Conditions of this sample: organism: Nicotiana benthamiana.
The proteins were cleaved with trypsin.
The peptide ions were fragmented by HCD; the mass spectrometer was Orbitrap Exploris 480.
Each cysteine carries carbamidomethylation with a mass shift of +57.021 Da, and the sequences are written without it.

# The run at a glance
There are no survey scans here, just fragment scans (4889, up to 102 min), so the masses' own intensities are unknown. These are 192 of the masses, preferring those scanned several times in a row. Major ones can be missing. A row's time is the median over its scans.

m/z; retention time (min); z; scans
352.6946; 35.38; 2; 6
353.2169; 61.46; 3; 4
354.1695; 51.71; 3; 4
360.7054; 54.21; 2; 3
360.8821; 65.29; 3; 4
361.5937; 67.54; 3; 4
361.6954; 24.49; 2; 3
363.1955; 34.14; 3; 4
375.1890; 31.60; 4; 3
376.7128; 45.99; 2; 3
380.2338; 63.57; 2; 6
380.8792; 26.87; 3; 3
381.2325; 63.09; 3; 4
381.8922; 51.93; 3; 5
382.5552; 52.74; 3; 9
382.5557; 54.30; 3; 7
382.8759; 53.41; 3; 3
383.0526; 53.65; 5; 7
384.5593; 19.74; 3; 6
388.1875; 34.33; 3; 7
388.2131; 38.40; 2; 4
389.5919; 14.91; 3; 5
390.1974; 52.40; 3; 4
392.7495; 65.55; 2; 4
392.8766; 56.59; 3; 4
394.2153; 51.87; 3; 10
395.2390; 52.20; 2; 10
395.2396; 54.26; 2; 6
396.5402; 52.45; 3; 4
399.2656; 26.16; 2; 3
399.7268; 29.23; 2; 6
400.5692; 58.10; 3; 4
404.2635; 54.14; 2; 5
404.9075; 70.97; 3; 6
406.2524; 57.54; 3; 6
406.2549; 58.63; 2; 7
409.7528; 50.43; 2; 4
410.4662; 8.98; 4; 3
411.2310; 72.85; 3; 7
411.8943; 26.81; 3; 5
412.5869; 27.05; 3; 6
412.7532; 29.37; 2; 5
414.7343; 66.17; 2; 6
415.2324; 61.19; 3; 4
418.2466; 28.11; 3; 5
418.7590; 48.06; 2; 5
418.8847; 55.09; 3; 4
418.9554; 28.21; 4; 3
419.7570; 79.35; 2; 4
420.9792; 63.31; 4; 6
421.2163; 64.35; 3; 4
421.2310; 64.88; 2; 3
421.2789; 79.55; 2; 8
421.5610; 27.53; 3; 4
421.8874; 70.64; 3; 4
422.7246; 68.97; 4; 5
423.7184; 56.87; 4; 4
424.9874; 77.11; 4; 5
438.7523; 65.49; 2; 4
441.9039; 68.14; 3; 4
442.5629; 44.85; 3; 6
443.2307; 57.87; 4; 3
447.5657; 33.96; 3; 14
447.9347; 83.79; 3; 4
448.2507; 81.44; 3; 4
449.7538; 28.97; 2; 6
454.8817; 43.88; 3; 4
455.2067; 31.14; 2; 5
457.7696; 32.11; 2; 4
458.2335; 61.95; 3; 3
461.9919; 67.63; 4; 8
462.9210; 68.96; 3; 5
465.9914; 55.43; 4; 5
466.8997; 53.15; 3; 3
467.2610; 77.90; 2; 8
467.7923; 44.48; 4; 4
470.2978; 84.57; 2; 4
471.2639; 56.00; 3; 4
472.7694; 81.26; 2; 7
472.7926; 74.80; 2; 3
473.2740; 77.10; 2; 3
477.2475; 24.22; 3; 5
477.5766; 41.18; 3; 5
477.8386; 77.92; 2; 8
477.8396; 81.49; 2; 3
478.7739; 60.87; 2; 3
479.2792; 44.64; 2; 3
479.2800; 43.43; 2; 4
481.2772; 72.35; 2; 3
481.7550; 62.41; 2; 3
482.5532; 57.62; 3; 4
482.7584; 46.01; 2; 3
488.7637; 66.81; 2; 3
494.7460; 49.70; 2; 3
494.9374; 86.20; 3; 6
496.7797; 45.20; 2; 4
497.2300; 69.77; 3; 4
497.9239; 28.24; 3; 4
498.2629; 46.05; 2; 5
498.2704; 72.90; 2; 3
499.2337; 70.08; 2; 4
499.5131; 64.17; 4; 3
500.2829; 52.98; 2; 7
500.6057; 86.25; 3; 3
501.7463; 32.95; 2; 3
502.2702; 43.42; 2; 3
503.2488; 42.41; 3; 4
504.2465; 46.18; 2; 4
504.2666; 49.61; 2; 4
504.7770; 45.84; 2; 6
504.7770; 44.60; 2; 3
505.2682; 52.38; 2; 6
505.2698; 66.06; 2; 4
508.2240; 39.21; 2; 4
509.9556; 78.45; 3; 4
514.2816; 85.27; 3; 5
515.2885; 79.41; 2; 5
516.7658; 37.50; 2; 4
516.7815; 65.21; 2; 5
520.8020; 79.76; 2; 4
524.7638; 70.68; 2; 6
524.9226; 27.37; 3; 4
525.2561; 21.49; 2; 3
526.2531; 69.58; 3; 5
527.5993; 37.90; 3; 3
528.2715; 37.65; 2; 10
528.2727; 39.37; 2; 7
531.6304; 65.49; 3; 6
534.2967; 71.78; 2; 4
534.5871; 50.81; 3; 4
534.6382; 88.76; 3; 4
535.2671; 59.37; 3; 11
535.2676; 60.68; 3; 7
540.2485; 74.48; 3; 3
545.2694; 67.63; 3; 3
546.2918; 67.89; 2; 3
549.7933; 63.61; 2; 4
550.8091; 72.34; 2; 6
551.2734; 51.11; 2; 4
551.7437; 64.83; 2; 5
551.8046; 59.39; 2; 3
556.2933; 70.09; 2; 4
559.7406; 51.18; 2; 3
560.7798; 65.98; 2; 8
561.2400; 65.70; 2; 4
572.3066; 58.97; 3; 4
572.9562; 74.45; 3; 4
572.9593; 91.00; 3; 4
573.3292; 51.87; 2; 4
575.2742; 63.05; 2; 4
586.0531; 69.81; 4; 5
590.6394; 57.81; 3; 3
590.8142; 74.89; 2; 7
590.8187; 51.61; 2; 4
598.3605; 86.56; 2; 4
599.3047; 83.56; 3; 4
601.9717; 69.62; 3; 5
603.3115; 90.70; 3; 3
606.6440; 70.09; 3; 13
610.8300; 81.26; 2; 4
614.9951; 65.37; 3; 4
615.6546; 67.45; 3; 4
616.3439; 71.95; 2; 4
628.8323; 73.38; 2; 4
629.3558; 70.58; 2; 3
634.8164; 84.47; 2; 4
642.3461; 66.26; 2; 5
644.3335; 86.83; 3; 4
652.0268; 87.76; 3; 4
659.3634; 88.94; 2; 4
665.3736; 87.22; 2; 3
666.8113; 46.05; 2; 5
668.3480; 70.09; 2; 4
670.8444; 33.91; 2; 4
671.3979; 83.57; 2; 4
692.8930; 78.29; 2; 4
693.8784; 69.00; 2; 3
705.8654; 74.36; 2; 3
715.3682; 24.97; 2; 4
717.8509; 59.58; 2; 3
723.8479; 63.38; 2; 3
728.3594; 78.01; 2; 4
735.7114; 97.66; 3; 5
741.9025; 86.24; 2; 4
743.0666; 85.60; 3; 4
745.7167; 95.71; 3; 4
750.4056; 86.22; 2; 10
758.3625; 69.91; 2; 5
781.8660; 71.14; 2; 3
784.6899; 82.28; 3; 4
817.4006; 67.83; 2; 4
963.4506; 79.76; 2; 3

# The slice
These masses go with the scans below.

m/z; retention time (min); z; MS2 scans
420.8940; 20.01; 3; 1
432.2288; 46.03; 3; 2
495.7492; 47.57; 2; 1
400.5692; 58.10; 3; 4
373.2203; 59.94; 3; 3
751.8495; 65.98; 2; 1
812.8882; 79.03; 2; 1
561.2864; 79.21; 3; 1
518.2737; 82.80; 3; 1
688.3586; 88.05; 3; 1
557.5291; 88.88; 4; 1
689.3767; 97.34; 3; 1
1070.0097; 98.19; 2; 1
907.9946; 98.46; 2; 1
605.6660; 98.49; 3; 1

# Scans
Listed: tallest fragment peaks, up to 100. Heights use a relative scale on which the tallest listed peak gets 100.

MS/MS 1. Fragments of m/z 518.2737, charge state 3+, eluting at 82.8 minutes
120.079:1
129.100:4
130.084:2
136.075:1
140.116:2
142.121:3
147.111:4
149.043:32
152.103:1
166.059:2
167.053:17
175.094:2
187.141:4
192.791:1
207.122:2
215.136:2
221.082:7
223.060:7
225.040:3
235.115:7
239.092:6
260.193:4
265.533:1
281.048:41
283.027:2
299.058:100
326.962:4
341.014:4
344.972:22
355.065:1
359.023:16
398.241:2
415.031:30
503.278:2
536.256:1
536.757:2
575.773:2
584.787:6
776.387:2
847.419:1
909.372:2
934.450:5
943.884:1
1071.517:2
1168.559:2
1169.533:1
Ranking:
1. ITGLPHSASWQDLK, 90%
Peak assignments:
y1 +K 147.111
y2 +L 260.193
y4 +QD 503.278
y6 +SW 776.387
y7 +A 847.419
y8 +S 934.450
y9 +H 1071.517
y9(2+) 536.256
y10 +P 1168.559
y10(2+) 584.787
b2 +IT 215.136
y1-18 129.100
y1-17 130.084
y10-18(2+) 575.773
a2 187.141

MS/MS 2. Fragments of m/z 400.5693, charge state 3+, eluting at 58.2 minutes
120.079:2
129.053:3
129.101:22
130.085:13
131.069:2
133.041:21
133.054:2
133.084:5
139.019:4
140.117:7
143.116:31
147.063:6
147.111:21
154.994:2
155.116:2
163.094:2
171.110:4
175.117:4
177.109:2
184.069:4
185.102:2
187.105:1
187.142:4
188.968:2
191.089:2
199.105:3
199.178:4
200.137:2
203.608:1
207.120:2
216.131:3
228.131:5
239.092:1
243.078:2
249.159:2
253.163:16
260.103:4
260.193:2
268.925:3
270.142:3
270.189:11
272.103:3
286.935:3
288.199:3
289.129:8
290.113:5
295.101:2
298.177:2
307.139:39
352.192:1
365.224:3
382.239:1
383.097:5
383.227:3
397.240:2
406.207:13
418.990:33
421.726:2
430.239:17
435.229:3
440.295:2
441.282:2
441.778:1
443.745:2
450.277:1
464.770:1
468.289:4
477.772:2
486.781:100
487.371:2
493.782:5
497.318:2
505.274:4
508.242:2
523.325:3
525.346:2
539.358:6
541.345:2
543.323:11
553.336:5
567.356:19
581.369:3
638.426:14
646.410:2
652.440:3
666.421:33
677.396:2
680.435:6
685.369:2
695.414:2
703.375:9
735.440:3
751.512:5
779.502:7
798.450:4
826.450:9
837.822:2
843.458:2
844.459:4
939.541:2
Ranking:
1. GGIIRPTVVCK, 99%
Peak assignments:
y1 +K 147.111
y2 +C 307.139
y3 +V 406.207
y3(2+) 203.608
y4 +V 505.274
y6 +PT 703.375
y6(2+) 352.192
y7(2+) +R 430.239
y8(2+) +I 486.781
y9(2+) +I 543.323
b3 +GGI 228.131
b5 +IR 497.318
b5(2+) 249.159
b7 +PT 695.414
y1-18 129.101
y1-17 130.085
y2-18 289.129
y2-17 290.113
y6-18 685.369
y7-17(2+) 421.726
y8-18(2+) 477.772
b7-18 677.396
a3 200.137
int PTVV 397.240
int GIIR 440.295
int IRPT 468.289
immonium C(cam) 133.041

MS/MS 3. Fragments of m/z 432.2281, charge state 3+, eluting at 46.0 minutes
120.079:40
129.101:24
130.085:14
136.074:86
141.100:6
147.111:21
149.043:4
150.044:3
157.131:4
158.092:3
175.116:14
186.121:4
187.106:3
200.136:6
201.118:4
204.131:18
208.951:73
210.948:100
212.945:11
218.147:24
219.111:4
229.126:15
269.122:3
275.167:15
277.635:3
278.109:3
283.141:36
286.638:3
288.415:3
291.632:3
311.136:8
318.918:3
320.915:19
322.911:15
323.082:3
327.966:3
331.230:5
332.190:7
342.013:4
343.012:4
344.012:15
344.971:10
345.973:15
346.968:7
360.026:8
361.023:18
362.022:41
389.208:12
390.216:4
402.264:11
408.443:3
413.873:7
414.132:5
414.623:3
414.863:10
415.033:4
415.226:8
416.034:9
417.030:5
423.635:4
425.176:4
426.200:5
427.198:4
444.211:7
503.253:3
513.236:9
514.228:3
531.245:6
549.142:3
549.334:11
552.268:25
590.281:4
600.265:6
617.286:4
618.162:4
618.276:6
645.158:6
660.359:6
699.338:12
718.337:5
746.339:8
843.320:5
Ranking:
1. ERTGSSQFAIAK, 99%
Peak assignments:
y1 +K 147.111
y2 +A 218.147
y3 +I 331.230
y4 +A 402.264
y5 +F 549.334
y5(2+) 275.167
y11(3+) 389.208
b4 444.211
b5 +S 531.245
b6 +S 618.276
b7 +Q 746.339
y1-18 129.101
y1-17 130.085
y2-18 200.136
y2-17 201.118
y6-17 660.359
b2-17 269.122
b4-18 426.200
b5-18 513.236
b5-17 514.228
b6-18 600.265
a5 503.253
a6 590.281
a7 718.337
immonium F 120.079

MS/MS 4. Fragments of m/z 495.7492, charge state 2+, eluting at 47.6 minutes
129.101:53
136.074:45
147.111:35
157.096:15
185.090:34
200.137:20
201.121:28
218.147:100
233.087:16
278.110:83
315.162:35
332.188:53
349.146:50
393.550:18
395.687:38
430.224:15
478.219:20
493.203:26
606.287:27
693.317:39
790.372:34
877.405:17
Ranking:
1. ISPSIDCAK, 99%
Peak assignments:
y1 +K 147.111
y2 +A 218.147
y4 +DC 493.203
y5 +I 606.287
y6 +S 693.317
y7 +P 790.372
y7(2+) 395.687
y8 +S 877.405
b2 +IS 201.121
y1-18 129.101
y2-18 200.137
int SP-28 157.096
int SP 185.090

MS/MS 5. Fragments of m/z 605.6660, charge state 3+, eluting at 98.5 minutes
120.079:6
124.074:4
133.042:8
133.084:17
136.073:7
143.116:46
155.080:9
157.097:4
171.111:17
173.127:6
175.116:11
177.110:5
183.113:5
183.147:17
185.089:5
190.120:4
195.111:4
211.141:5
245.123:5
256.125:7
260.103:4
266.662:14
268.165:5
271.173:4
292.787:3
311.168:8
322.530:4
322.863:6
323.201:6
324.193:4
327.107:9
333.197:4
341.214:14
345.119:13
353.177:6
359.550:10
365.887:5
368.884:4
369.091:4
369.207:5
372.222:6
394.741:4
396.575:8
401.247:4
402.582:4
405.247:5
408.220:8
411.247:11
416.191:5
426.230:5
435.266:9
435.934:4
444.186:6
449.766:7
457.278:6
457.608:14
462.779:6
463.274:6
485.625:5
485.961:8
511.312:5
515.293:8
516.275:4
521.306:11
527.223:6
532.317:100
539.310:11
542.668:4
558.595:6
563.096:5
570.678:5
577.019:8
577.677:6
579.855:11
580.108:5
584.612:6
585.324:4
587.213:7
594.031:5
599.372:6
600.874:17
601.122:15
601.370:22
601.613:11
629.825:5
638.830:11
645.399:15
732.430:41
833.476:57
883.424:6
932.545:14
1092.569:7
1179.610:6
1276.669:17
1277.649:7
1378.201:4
Ranking:
1. GITGPIPSCVTSLPFLR, 99%
Peak assignments:
y1 +R 175.116
y3 +FL 435.266
y4 +P 532.317
y4(2+) 266.662
y5 +L 645.399
y5(2+) 323.201
y6 +S 732.430
y7 +T 833.476
y8 +V 932.545
y9 +C 1092.569
y10 +S 1179.610
y11(2+) +P 638.830
b2 +GI 171.111
b5 +TGP 426.230
b6 +I 539.310
b9 +PSC 883.424
y2-17 271.173
y4-17 515.293
y11-18(2+) 629.825
b4-18 311.168
b5-18 408.220
b6-18 521.306
a2 143.116
int GP 155.080
int PI-28 183.147
int PS 185.089
int PI 211.141
int PF 245.123
int TGP 256.125
int CV 260.103
int GPI 268.165
int PSC-18 327.107
int PSC 345.119
int ITGP 369.207
int PSCV 444.186
immonium F 120.079
immonium C(cam) 133.042

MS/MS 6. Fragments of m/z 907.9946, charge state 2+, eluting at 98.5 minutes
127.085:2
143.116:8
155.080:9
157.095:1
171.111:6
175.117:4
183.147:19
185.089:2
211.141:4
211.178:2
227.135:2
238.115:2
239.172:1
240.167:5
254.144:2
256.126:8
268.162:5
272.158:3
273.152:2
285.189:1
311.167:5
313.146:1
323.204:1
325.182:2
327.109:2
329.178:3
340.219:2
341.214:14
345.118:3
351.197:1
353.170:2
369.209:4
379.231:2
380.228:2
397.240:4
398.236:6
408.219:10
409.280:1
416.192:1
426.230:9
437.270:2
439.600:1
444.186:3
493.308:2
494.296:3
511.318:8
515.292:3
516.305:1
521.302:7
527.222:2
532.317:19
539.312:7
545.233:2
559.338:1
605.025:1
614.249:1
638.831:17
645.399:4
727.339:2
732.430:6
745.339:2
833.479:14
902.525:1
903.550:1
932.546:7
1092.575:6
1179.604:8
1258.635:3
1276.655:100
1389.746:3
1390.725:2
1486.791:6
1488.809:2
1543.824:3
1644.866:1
The same neutral mass as scan 5, at another charge and at about the same time. Shared peaks include scan 5's y4, y5, y6, y7, y8, y9, y10 and y11(2+).
Ranking:
1. GITGPIPSCVTSLPFLR, 99%
Peak assignments:
y1 +R 175.117
y4 +PFL 532.317
y5 +L 645.399
y6 +S 732.430
y7 +T 833.479
y8 +V 932.546
y9 +C 1092.575
y10 +S 1179.604
y11 +P 1276.655
y11(2+) 638.831
y12 +I 1389.746
y13 +P 1486.791
y14 +G 1543.824
y15 +T 1644.866
b2 +GI 171.111
b3 +T 272.158
b4 +G 329.178
b5 +P 426.230
b6 +I 539.312
y4-17 515.292
y11-18 1258.635
b3-18 254.144
b4-18 311.167
b5-18 408.219
b6-18 521.302
a2 143.116
a5 398.236
a6 511.318
int GP-28 127.085
int GP 155.080
int PS-28 157.095
int PI-28 183.147
int PS 185.089
int PI 211.141
int TGP-18 238.115
int TGP 256.126
int GPI 268.162
int PSC-18 327.109
int PSC 345.118
int ITGP 369.209
int PSCV 444.186
int PSCVT 545.233

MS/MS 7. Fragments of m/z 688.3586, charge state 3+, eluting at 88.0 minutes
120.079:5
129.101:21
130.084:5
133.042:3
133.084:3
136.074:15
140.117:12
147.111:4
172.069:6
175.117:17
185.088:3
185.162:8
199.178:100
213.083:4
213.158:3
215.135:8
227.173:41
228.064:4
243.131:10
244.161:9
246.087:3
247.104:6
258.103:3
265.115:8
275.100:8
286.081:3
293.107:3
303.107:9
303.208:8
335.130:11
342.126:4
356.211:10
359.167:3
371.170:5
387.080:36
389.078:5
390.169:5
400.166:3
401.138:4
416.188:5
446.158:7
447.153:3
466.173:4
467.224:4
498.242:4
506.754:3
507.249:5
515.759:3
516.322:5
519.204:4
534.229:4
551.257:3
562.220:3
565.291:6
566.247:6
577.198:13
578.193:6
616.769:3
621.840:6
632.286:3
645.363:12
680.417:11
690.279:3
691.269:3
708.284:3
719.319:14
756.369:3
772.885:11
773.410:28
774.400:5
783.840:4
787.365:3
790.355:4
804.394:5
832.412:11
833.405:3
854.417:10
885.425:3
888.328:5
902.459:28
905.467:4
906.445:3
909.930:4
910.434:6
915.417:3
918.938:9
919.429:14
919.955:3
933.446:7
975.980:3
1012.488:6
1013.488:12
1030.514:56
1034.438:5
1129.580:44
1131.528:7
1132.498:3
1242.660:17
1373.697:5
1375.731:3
Ranking:
1. LLEYGNMLVQEQENVKR, 99%
Peak assignments:
y1 +R 175.117
y2 +K 303.208
y4 +NV 516.322
y5 +E 645.363
y6 +Q 773.410
y7 +E 902.459
y8 +Q 1030.514
y8(2+) 515.759
y9 +V 1129.580
y9(2+) 565.291
y10 +L 1242.660
y10(2+) 621.840
y11 +M 1373.697
y13(2+) +GN 772.885
y14(2+) +Y 854.417
y15(2+) +E 918.938
b2 +LL 227.173
b3 +E 356.211
y7-17 885.425
y8-18 1012.488
y8-17 1013.488
y8-18(2+) 506.754
y8-17(2+) 507.249
y15-18(2+) 909.930
y15-17(2+) 910.434
a2 199.178
int GN 172.069
int LV-28 185.162
int LV 213.158
int LE-28 215.135
int LE 243.131
int NM 246.087
int QE 258.103
int EY-28 265.115
int EY-18 275.100
int EY 293.107
int GNM 303.107
int YGN 335.130
int NML 359.167
int GNML 416.188
immonium Y 136.074

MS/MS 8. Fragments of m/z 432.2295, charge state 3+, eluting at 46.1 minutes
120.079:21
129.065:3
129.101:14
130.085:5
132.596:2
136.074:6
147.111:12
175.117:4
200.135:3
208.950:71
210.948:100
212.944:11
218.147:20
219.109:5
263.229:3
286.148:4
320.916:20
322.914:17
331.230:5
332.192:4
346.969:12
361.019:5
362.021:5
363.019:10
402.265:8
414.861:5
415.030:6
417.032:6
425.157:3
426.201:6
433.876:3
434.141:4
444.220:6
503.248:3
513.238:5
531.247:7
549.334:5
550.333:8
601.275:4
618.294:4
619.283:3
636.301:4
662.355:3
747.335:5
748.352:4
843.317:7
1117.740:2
Same precursor as scan 3 and at about the same time. The peaks in common include scan 3's b4, b5, y1, y2, y3, y4 and y5.
Ranking:
1. ERTGSSQFAIAK, 99%
Peak assignments:
y1 +K 147.111
y2 +A 218.147
y3 +I 331.230
y4 +A 402.265
y5 +F 549.334
b2 +ER 286.148
b4 +TG 444.220
b5 +S 531.247
y1-18 129.101
y1-17 130.085
y2-18 200.135
b4-18 426.201
b5-18 513.238
a5 503.248
int FAI 332.192
immonium F 120.079

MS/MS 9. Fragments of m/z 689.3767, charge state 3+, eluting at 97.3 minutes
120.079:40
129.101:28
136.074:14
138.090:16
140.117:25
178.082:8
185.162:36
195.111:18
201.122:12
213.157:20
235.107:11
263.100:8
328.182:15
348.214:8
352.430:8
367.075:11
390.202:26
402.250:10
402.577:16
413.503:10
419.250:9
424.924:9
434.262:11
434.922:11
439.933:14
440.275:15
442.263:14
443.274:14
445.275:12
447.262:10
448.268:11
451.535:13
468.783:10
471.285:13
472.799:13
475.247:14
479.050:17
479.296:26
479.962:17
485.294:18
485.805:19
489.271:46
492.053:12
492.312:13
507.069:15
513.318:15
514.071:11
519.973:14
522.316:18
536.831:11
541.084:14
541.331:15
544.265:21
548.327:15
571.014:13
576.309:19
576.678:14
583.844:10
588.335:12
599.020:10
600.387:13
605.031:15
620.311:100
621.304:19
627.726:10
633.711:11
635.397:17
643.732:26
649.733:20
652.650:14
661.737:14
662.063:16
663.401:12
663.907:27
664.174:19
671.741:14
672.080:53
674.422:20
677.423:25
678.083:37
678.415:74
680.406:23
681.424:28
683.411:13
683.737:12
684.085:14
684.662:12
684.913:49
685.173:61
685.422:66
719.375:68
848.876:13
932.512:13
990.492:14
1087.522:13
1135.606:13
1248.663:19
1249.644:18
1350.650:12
Ranking:
1. IVDFIKFDVGNVVMVTGGR, 99%
Peak assignments:
y4 390.202
y5 +V 489.271
y6 +M 620.311
y7 +V 719.375
y13 1350.650
b2 +IV 213.157
b3 +D 328.182
b4 +F 475.247
b5 +I 588.335
b11 1248.663
a2 185.162
immonium F 120.079

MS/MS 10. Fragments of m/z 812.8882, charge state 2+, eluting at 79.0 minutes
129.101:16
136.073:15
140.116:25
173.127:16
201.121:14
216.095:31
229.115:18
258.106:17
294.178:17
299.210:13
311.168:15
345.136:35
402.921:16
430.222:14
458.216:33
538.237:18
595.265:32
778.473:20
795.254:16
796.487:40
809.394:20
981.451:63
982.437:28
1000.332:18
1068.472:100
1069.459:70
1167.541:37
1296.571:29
Ranking:
1. ISQEVSGDSLGEEFK, 99%
Peak assignments:
y2 +FK 294.178
y7 809.394
y9 +GD 981.451
y10 +S 1068.472
y11 +V 1167.541
y12 +E 1296.571
b2 +IS 201.121
b4 +QE 458.216
y1-18 129.101
b3-18 311.168
a2 173.127
a4 430.222
int SQ 216.095
int EV 229.115
int QE 258.106
int SQE 345.136

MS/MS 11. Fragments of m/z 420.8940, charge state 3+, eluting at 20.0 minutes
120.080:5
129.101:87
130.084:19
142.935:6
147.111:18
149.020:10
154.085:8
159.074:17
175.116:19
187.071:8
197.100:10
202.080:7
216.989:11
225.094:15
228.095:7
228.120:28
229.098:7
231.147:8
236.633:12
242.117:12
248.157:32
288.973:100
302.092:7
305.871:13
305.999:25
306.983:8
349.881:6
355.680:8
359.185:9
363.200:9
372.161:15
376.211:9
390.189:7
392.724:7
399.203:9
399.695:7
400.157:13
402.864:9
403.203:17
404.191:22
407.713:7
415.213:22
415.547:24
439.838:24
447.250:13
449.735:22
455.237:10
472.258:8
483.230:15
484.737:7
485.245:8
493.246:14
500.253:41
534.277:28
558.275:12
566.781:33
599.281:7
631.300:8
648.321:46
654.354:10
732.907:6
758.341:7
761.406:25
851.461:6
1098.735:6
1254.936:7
Ranking:
1. KFSHLNSAQTK, 99%
Peak assignments:
y1 +K 147.111
y2 +T 248.157
y3 +Q 376.211
y4 +A 447.250
y5 +S 534.277
y6 +N 648.321
y7 +L 761.406
y8(2+) +H 449.735
y9(2+) +S 493.246
y10(2+) +F 566.781
b3 +KFS 363.200
b4 +H 500.253
b7(2+) +LNS 407.713
y1-18 129.101
y1-17 130.084
y3-17 359.185
y6-17 631.300
y9-17(2+) 484.737
y10-17(2+) 558.275
b4-17 483.230
b4-17(2+) 242.117
b6-17(2+) 355.680
b7-17(2+) 399.203
a4 472.258
prec-17(3+) 415.213
int FSH 372.161
int FSHL 485.245
immonium F 120.080
prec-17(3+) isotope 415.547

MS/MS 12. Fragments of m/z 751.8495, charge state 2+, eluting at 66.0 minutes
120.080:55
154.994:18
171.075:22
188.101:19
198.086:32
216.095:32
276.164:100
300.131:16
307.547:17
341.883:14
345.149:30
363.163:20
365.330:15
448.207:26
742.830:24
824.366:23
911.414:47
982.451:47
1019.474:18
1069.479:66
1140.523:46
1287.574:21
Ranking:
1. QSFASASNYVGDTR, 99%
Peak assignments:
y2 +TR 276.164
y4 +GD 448.207
y7 +NYV 824.366
y8 +S 911.414
y9 +A 982.451
y10 +S 1069.479
y11 +A 1140.523
y12 +F 1287.574
b2 +QS 216.095
b3 +F 363.163
b2-18 198.086
b3-18 345.149
a2 188.101
prec-18(2+) 742.830
immonium F 120.080

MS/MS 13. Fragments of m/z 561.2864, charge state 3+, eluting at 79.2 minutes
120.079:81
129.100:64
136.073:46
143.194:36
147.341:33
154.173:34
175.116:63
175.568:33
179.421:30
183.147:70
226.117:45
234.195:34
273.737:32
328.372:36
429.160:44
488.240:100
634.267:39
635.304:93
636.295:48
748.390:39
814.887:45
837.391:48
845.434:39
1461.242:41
Ranking:
1. KETVYSEPLFPSER, 90%
Peak assignments:
y1 +R 175.116
y4 +PSE 488.240
y5 +F 635.304
y6 +L 748.390
y7 +P 845.434
b7 837.391
immonium F 120.079
immonium Y 136.073

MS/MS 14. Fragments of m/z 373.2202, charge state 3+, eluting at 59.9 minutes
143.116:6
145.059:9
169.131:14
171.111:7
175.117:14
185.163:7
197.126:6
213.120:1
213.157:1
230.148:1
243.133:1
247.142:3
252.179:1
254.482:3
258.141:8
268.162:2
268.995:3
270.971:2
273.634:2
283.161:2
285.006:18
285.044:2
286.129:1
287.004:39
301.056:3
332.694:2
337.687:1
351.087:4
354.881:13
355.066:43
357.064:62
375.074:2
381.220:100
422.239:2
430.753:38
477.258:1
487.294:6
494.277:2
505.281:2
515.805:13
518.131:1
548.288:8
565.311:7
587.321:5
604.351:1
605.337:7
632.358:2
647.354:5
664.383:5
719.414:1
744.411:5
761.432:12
Ranking:
1. SGIVPVAYRR, 99%
Peak assignments:
y1 +R 175.117
y3 +YR 494.277
y4 +A 565.311
y4(2+) 283.161
y5 +V 664.383
y5(2+) 332.694
y6 +P 761.432
y6(2+) 381.220
y7(2+) +V 430.753
y8(2+) +I 487.294
y9(2+) +G 515.805
b2 +SG 145.059
b3 +I 258.141
y4-17 548.288
y5-17 647.354
y6-17 744.411
y7-17(2+) 422.239
a3 230.148
int GI-28 143.116
int VP-28 169.131
int GI 171.111
int IV-28 185.163
int VP 197.126
int IV 213.157
int PVA 268.162
int PVAYR 587.321

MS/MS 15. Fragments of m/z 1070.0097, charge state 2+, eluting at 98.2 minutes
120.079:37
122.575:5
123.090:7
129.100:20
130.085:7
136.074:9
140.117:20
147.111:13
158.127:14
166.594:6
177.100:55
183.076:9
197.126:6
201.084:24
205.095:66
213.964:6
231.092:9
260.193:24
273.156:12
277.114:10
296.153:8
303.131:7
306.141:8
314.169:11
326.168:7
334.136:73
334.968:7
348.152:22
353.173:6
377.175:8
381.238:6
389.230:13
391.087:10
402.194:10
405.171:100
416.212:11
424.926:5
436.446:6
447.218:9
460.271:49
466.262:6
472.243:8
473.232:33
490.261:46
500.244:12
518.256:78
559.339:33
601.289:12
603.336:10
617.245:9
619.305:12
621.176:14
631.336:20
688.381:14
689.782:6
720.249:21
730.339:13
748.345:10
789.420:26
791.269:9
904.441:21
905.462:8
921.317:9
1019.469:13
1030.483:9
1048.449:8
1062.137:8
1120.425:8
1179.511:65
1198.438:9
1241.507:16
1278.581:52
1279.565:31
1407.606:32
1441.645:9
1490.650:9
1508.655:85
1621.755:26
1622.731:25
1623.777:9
Ranking:
1. GFEALITEVCDDTEVAELK, 99%
Peak assignments:
y1 +K 147.111
y2 +L 260.193
y3 +E 389.230
y4 +A 460.271
y5 +V 559.339
y6 +E 688.381
y7 +T 789.420
y8 +D 904.441
y9 +D 1019.469
y10 +C 1179.511
y11 +V 1278.581
y12 +E 1407.606
y13 +T 1508.655
y14 +I 1621.755
b2 +GF 205.095
b3 +E 334.136
b4 +A 405.171
b5 +L 518.256
b6 +I 631.336
y1-18 129.100
y1-17 130.085
y13-18 1490.650
b5-18 500.244
a2 177.100
a3 306.141
a4 377.175
a5 490.261
int EA-18 183.076
int EA 201.084
int FE 277.114
int EAL 314.169
int FEA 348.152
int CDD 391.087
immonium F 120.079

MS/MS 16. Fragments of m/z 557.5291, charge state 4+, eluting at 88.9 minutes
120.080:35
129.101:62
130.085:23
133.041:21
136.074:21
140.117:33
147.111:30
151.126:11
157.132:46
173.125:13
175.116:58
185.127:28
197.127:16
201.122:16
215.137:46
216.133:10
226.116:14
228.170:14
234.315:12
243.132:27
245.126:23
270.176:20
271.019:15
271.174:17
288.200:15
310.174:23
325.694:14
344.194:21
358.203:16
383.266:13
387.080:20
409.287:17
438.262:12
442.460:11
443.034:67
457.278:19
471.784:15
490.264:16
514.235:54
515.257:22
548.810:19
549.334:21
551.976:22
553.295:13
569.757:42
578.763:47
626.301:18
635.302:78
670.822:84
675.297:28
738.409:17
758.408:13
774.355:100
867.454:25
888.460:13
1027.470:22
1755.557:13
Ranking:
1. VPFISDDLALECEGKDKYK, 99%
Peak assignments:
y1 +K 147.111
y2 +Y 310.174
y3 +K 438.262
y4 +D 553.295
y6 +GK 738.409
y7 +E 867.454
y8 +C 1027.470
y8(2+) 514.235
y9(2+) +E 578.763
y10(2+) +L 635.302
y11(2+) +A 670.822
b2 +VP 197.127
b3 +F 344.194
b4 +I 457.278
b7 +SDD 774.355
y1-18 129.101
y1-17 130.085
y9-18(2+) 569.757
y10-18(2+) 626.301
int LA-28 157.132
int IS-28 173.125
int LA 185.127
int IS 201.122
int LE-28 215.137
int LE 243.132
int PF 245.126
int PFISDD 675.297
immonium F 120.080
immonium C(cam) 133.041
immonium Y 136.074

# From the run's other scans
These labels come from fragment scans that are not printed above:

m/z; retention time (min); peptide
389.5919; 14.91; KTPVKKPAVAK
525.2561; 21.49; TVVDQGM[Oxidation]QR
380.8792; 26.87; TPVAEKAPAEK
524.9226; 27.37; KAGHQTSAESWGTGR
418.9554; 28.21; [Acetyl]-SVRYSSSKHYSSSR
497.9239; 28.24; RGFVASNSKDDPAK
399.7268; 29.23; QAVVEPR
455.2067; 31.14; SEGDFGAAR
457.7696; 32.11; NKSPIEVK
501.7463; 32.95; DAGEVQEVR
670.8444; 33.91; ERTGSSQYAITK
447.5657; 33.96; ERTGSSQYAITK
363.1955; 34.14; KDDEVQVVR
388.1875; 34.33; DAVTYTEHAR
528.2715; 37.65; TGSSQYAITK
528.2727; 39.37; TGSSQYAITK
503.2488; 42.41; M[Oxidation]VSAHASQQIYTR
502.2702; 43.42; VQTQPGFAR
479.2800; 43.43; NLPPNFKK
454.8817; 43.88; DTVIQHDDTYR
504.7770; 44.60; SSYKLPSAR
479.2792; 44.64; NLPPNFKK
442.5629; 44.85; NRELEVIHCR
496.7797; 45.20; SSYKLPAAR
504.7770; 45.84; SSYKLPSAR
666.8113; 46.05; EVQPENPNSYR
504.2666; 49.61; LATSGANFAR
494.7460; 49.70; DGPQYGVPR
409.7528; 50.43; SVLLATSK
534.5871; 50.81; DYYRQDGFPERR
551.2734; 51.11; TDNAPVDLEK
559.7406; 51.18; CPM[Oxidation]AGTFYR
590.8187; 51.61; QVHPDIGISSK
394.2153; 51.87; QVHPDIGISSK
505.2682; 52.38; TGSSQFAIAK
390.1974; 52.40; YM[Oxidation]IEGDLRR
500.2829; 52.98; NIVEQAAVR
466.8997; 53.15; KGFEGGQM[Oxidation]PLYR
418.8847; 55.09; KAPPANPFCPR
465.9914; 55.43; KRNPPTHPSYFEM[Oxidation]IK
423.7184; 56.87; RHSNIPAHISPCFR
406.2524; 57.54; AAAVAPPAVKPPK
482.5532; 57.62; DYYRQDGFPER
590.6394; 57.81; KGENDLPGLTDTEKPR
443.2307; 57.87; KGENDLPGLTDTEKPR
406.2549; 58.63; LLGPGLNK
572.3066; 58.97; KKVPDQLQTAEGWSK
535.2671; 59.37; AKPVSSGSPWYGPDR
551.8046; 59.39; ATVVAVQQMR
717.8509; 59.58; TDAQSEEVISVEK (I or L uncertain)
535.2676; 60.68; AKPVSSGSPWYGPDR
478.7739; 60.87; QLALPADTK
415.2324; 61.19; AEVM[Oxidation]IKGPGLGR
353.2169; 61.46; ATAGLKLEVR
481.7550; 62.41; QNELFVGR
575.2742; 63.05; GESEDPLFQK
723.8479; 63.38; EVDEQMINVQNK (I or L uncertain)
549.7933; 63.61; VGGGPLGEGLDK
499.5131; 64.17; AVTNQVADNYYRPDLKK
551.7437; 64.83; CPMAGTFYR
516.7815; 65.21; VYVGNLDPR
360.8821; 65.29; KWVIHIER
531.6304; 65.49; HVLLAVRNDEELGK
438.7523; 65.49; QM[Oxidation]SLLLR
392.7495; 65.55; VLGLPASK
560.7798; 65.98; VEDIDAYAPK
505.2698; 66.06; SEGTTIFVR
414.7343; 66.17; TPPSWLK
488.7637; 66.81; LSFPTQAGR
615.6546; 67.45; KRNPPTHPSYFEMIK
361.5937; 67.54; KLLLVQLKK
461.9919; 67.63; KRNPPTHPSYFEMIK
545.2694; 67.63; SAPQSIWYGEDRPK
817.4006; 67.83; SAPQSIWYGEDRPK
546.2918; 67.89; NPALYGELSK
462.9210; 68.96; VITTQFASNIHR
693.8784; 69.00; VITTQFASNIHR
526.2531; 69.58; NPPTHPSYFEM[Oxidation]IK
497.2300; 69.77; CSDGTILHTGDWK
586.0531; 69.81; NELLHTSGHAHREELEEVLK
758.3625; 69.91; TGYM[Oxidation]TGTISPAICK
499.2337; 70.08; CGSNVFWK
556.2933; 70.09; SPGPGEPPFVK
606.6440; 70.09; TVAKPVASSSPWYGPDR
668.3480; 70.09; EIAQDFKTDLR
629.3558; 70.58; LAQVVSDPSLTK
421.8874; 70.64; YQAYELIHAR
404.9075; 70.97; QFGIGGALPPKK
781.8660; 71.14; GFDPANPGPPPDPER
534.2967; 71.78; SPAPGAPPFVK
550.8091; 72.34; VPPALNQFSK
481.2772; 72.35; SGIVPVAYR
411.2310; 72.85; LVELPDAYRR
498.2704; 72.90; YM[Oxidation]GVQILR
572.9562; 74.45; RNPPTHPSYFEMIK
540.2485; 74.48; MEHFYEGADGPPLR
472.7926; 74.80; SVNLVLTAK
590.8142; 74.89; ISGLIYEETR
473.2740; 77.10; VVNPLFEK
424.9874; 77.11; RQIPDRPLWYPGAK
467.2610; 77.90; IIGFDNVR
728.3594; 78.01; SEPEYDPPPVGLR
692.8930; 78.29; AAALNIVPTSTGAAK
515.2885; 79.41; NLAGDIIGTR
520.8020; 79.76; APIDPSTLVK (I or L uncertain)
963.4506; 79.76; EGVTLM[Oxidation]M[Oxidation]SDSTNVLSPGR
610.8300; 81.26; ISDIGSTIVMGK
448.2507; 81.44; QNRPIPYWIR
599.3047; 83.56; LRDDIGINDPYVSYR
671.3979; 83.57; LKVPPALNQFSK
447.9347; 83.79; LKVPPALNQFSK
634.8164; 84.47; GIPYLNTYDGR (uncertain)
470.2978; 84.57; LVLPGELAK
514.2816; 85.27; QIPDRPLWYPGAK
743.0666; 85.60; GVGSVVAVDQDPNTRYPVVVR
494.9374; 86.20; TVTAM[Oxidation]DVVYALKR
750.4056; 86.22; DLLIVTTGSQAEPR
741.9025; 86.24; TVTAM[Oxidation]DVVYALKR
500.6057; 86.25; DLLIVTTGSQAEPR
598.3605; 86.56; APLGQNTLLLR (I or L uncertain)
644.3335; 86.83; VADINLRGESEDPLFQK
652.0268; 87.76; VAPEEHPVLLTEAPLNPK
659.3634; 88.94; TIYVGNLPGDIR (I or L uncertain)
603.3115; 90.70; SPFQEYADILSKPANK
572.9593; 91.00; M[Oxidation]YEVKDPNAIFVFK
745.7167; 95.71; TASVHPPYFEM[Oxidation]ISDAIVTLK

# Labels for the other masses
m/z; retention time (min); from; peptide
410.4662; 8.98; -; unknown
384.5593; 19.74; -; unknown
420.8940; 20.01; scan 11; KFSHLNSAQTK
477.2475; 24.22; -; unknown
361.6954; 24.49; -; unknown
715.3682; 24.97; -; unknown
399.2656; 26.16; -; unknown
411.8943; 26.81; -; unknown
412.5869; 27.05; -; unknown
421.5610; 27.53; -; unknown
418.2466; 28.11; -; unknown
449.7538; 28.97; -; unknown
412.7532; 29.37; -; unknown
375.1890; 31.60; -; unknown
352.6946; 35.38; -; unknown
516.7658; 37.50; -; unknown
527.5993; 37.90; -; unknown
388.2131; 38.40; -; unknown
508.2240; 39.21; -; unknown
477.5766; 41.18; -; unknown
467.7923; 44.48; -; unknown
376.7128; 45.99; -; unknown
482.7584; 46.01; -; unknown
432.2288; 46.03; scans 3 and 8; ERTGSSQFAIAK
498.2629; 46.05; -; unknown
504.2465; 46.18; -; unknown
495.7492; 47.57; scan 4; ISPSIDCAK
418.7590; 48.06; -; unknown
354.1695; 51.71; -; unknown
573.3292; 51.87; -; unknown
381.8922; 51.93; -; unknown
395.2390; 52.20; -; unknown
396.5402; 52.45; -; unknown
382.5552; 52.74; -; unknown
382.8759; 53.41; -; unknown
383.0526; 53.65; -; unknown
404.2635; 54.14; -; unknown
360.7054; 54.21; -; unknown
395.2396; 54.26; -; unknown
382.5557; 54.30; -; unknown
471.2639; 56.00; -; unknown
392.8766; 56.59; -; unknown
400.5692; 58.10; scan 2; GGIIRPTVVCK
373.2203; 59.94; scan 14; SGIVPVAYRR
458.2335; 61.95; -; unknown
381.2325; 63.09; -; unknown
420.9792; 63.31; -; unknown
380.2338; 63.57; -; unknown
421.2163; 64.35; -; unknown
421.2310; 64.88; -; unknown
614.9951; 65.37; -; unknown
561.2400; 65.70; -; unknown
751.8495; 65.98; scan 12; QSFASASNYVGDTR
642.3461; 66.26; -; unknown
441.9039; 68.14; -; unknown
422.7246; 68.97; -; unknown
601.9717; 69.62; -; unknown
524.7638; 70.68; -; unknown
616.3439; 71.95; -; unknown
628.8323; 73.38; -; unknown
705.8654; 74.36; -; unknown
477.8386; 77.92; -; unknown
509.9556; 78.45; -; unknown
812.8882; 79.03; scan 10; ISQEVSGDSLGEEFK
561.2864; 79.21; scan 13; KETVYSEPLFPSER
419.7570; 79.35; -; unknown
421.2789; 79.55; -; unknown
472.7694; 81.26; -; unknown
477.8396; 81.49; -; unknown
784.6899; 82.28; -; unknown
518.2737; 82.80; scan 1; ITGLPHSASWQDLK
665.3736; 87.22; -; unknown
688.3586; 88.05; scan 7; LLEYGNMLVQEQENVKR
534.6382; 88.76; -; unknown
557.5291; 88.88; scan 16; VPFISDDLALECEGKDKYK
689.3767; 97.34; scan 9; IVDFIKFDVGNVVMVTGGR
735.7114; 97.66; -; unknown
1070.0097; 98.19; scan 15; GFEALITEVCDDTEVAELK
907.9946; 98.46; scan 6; GITGPIPSCVTSLPFLR
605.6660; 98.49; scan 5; GITGPIPSCVTSLPFLR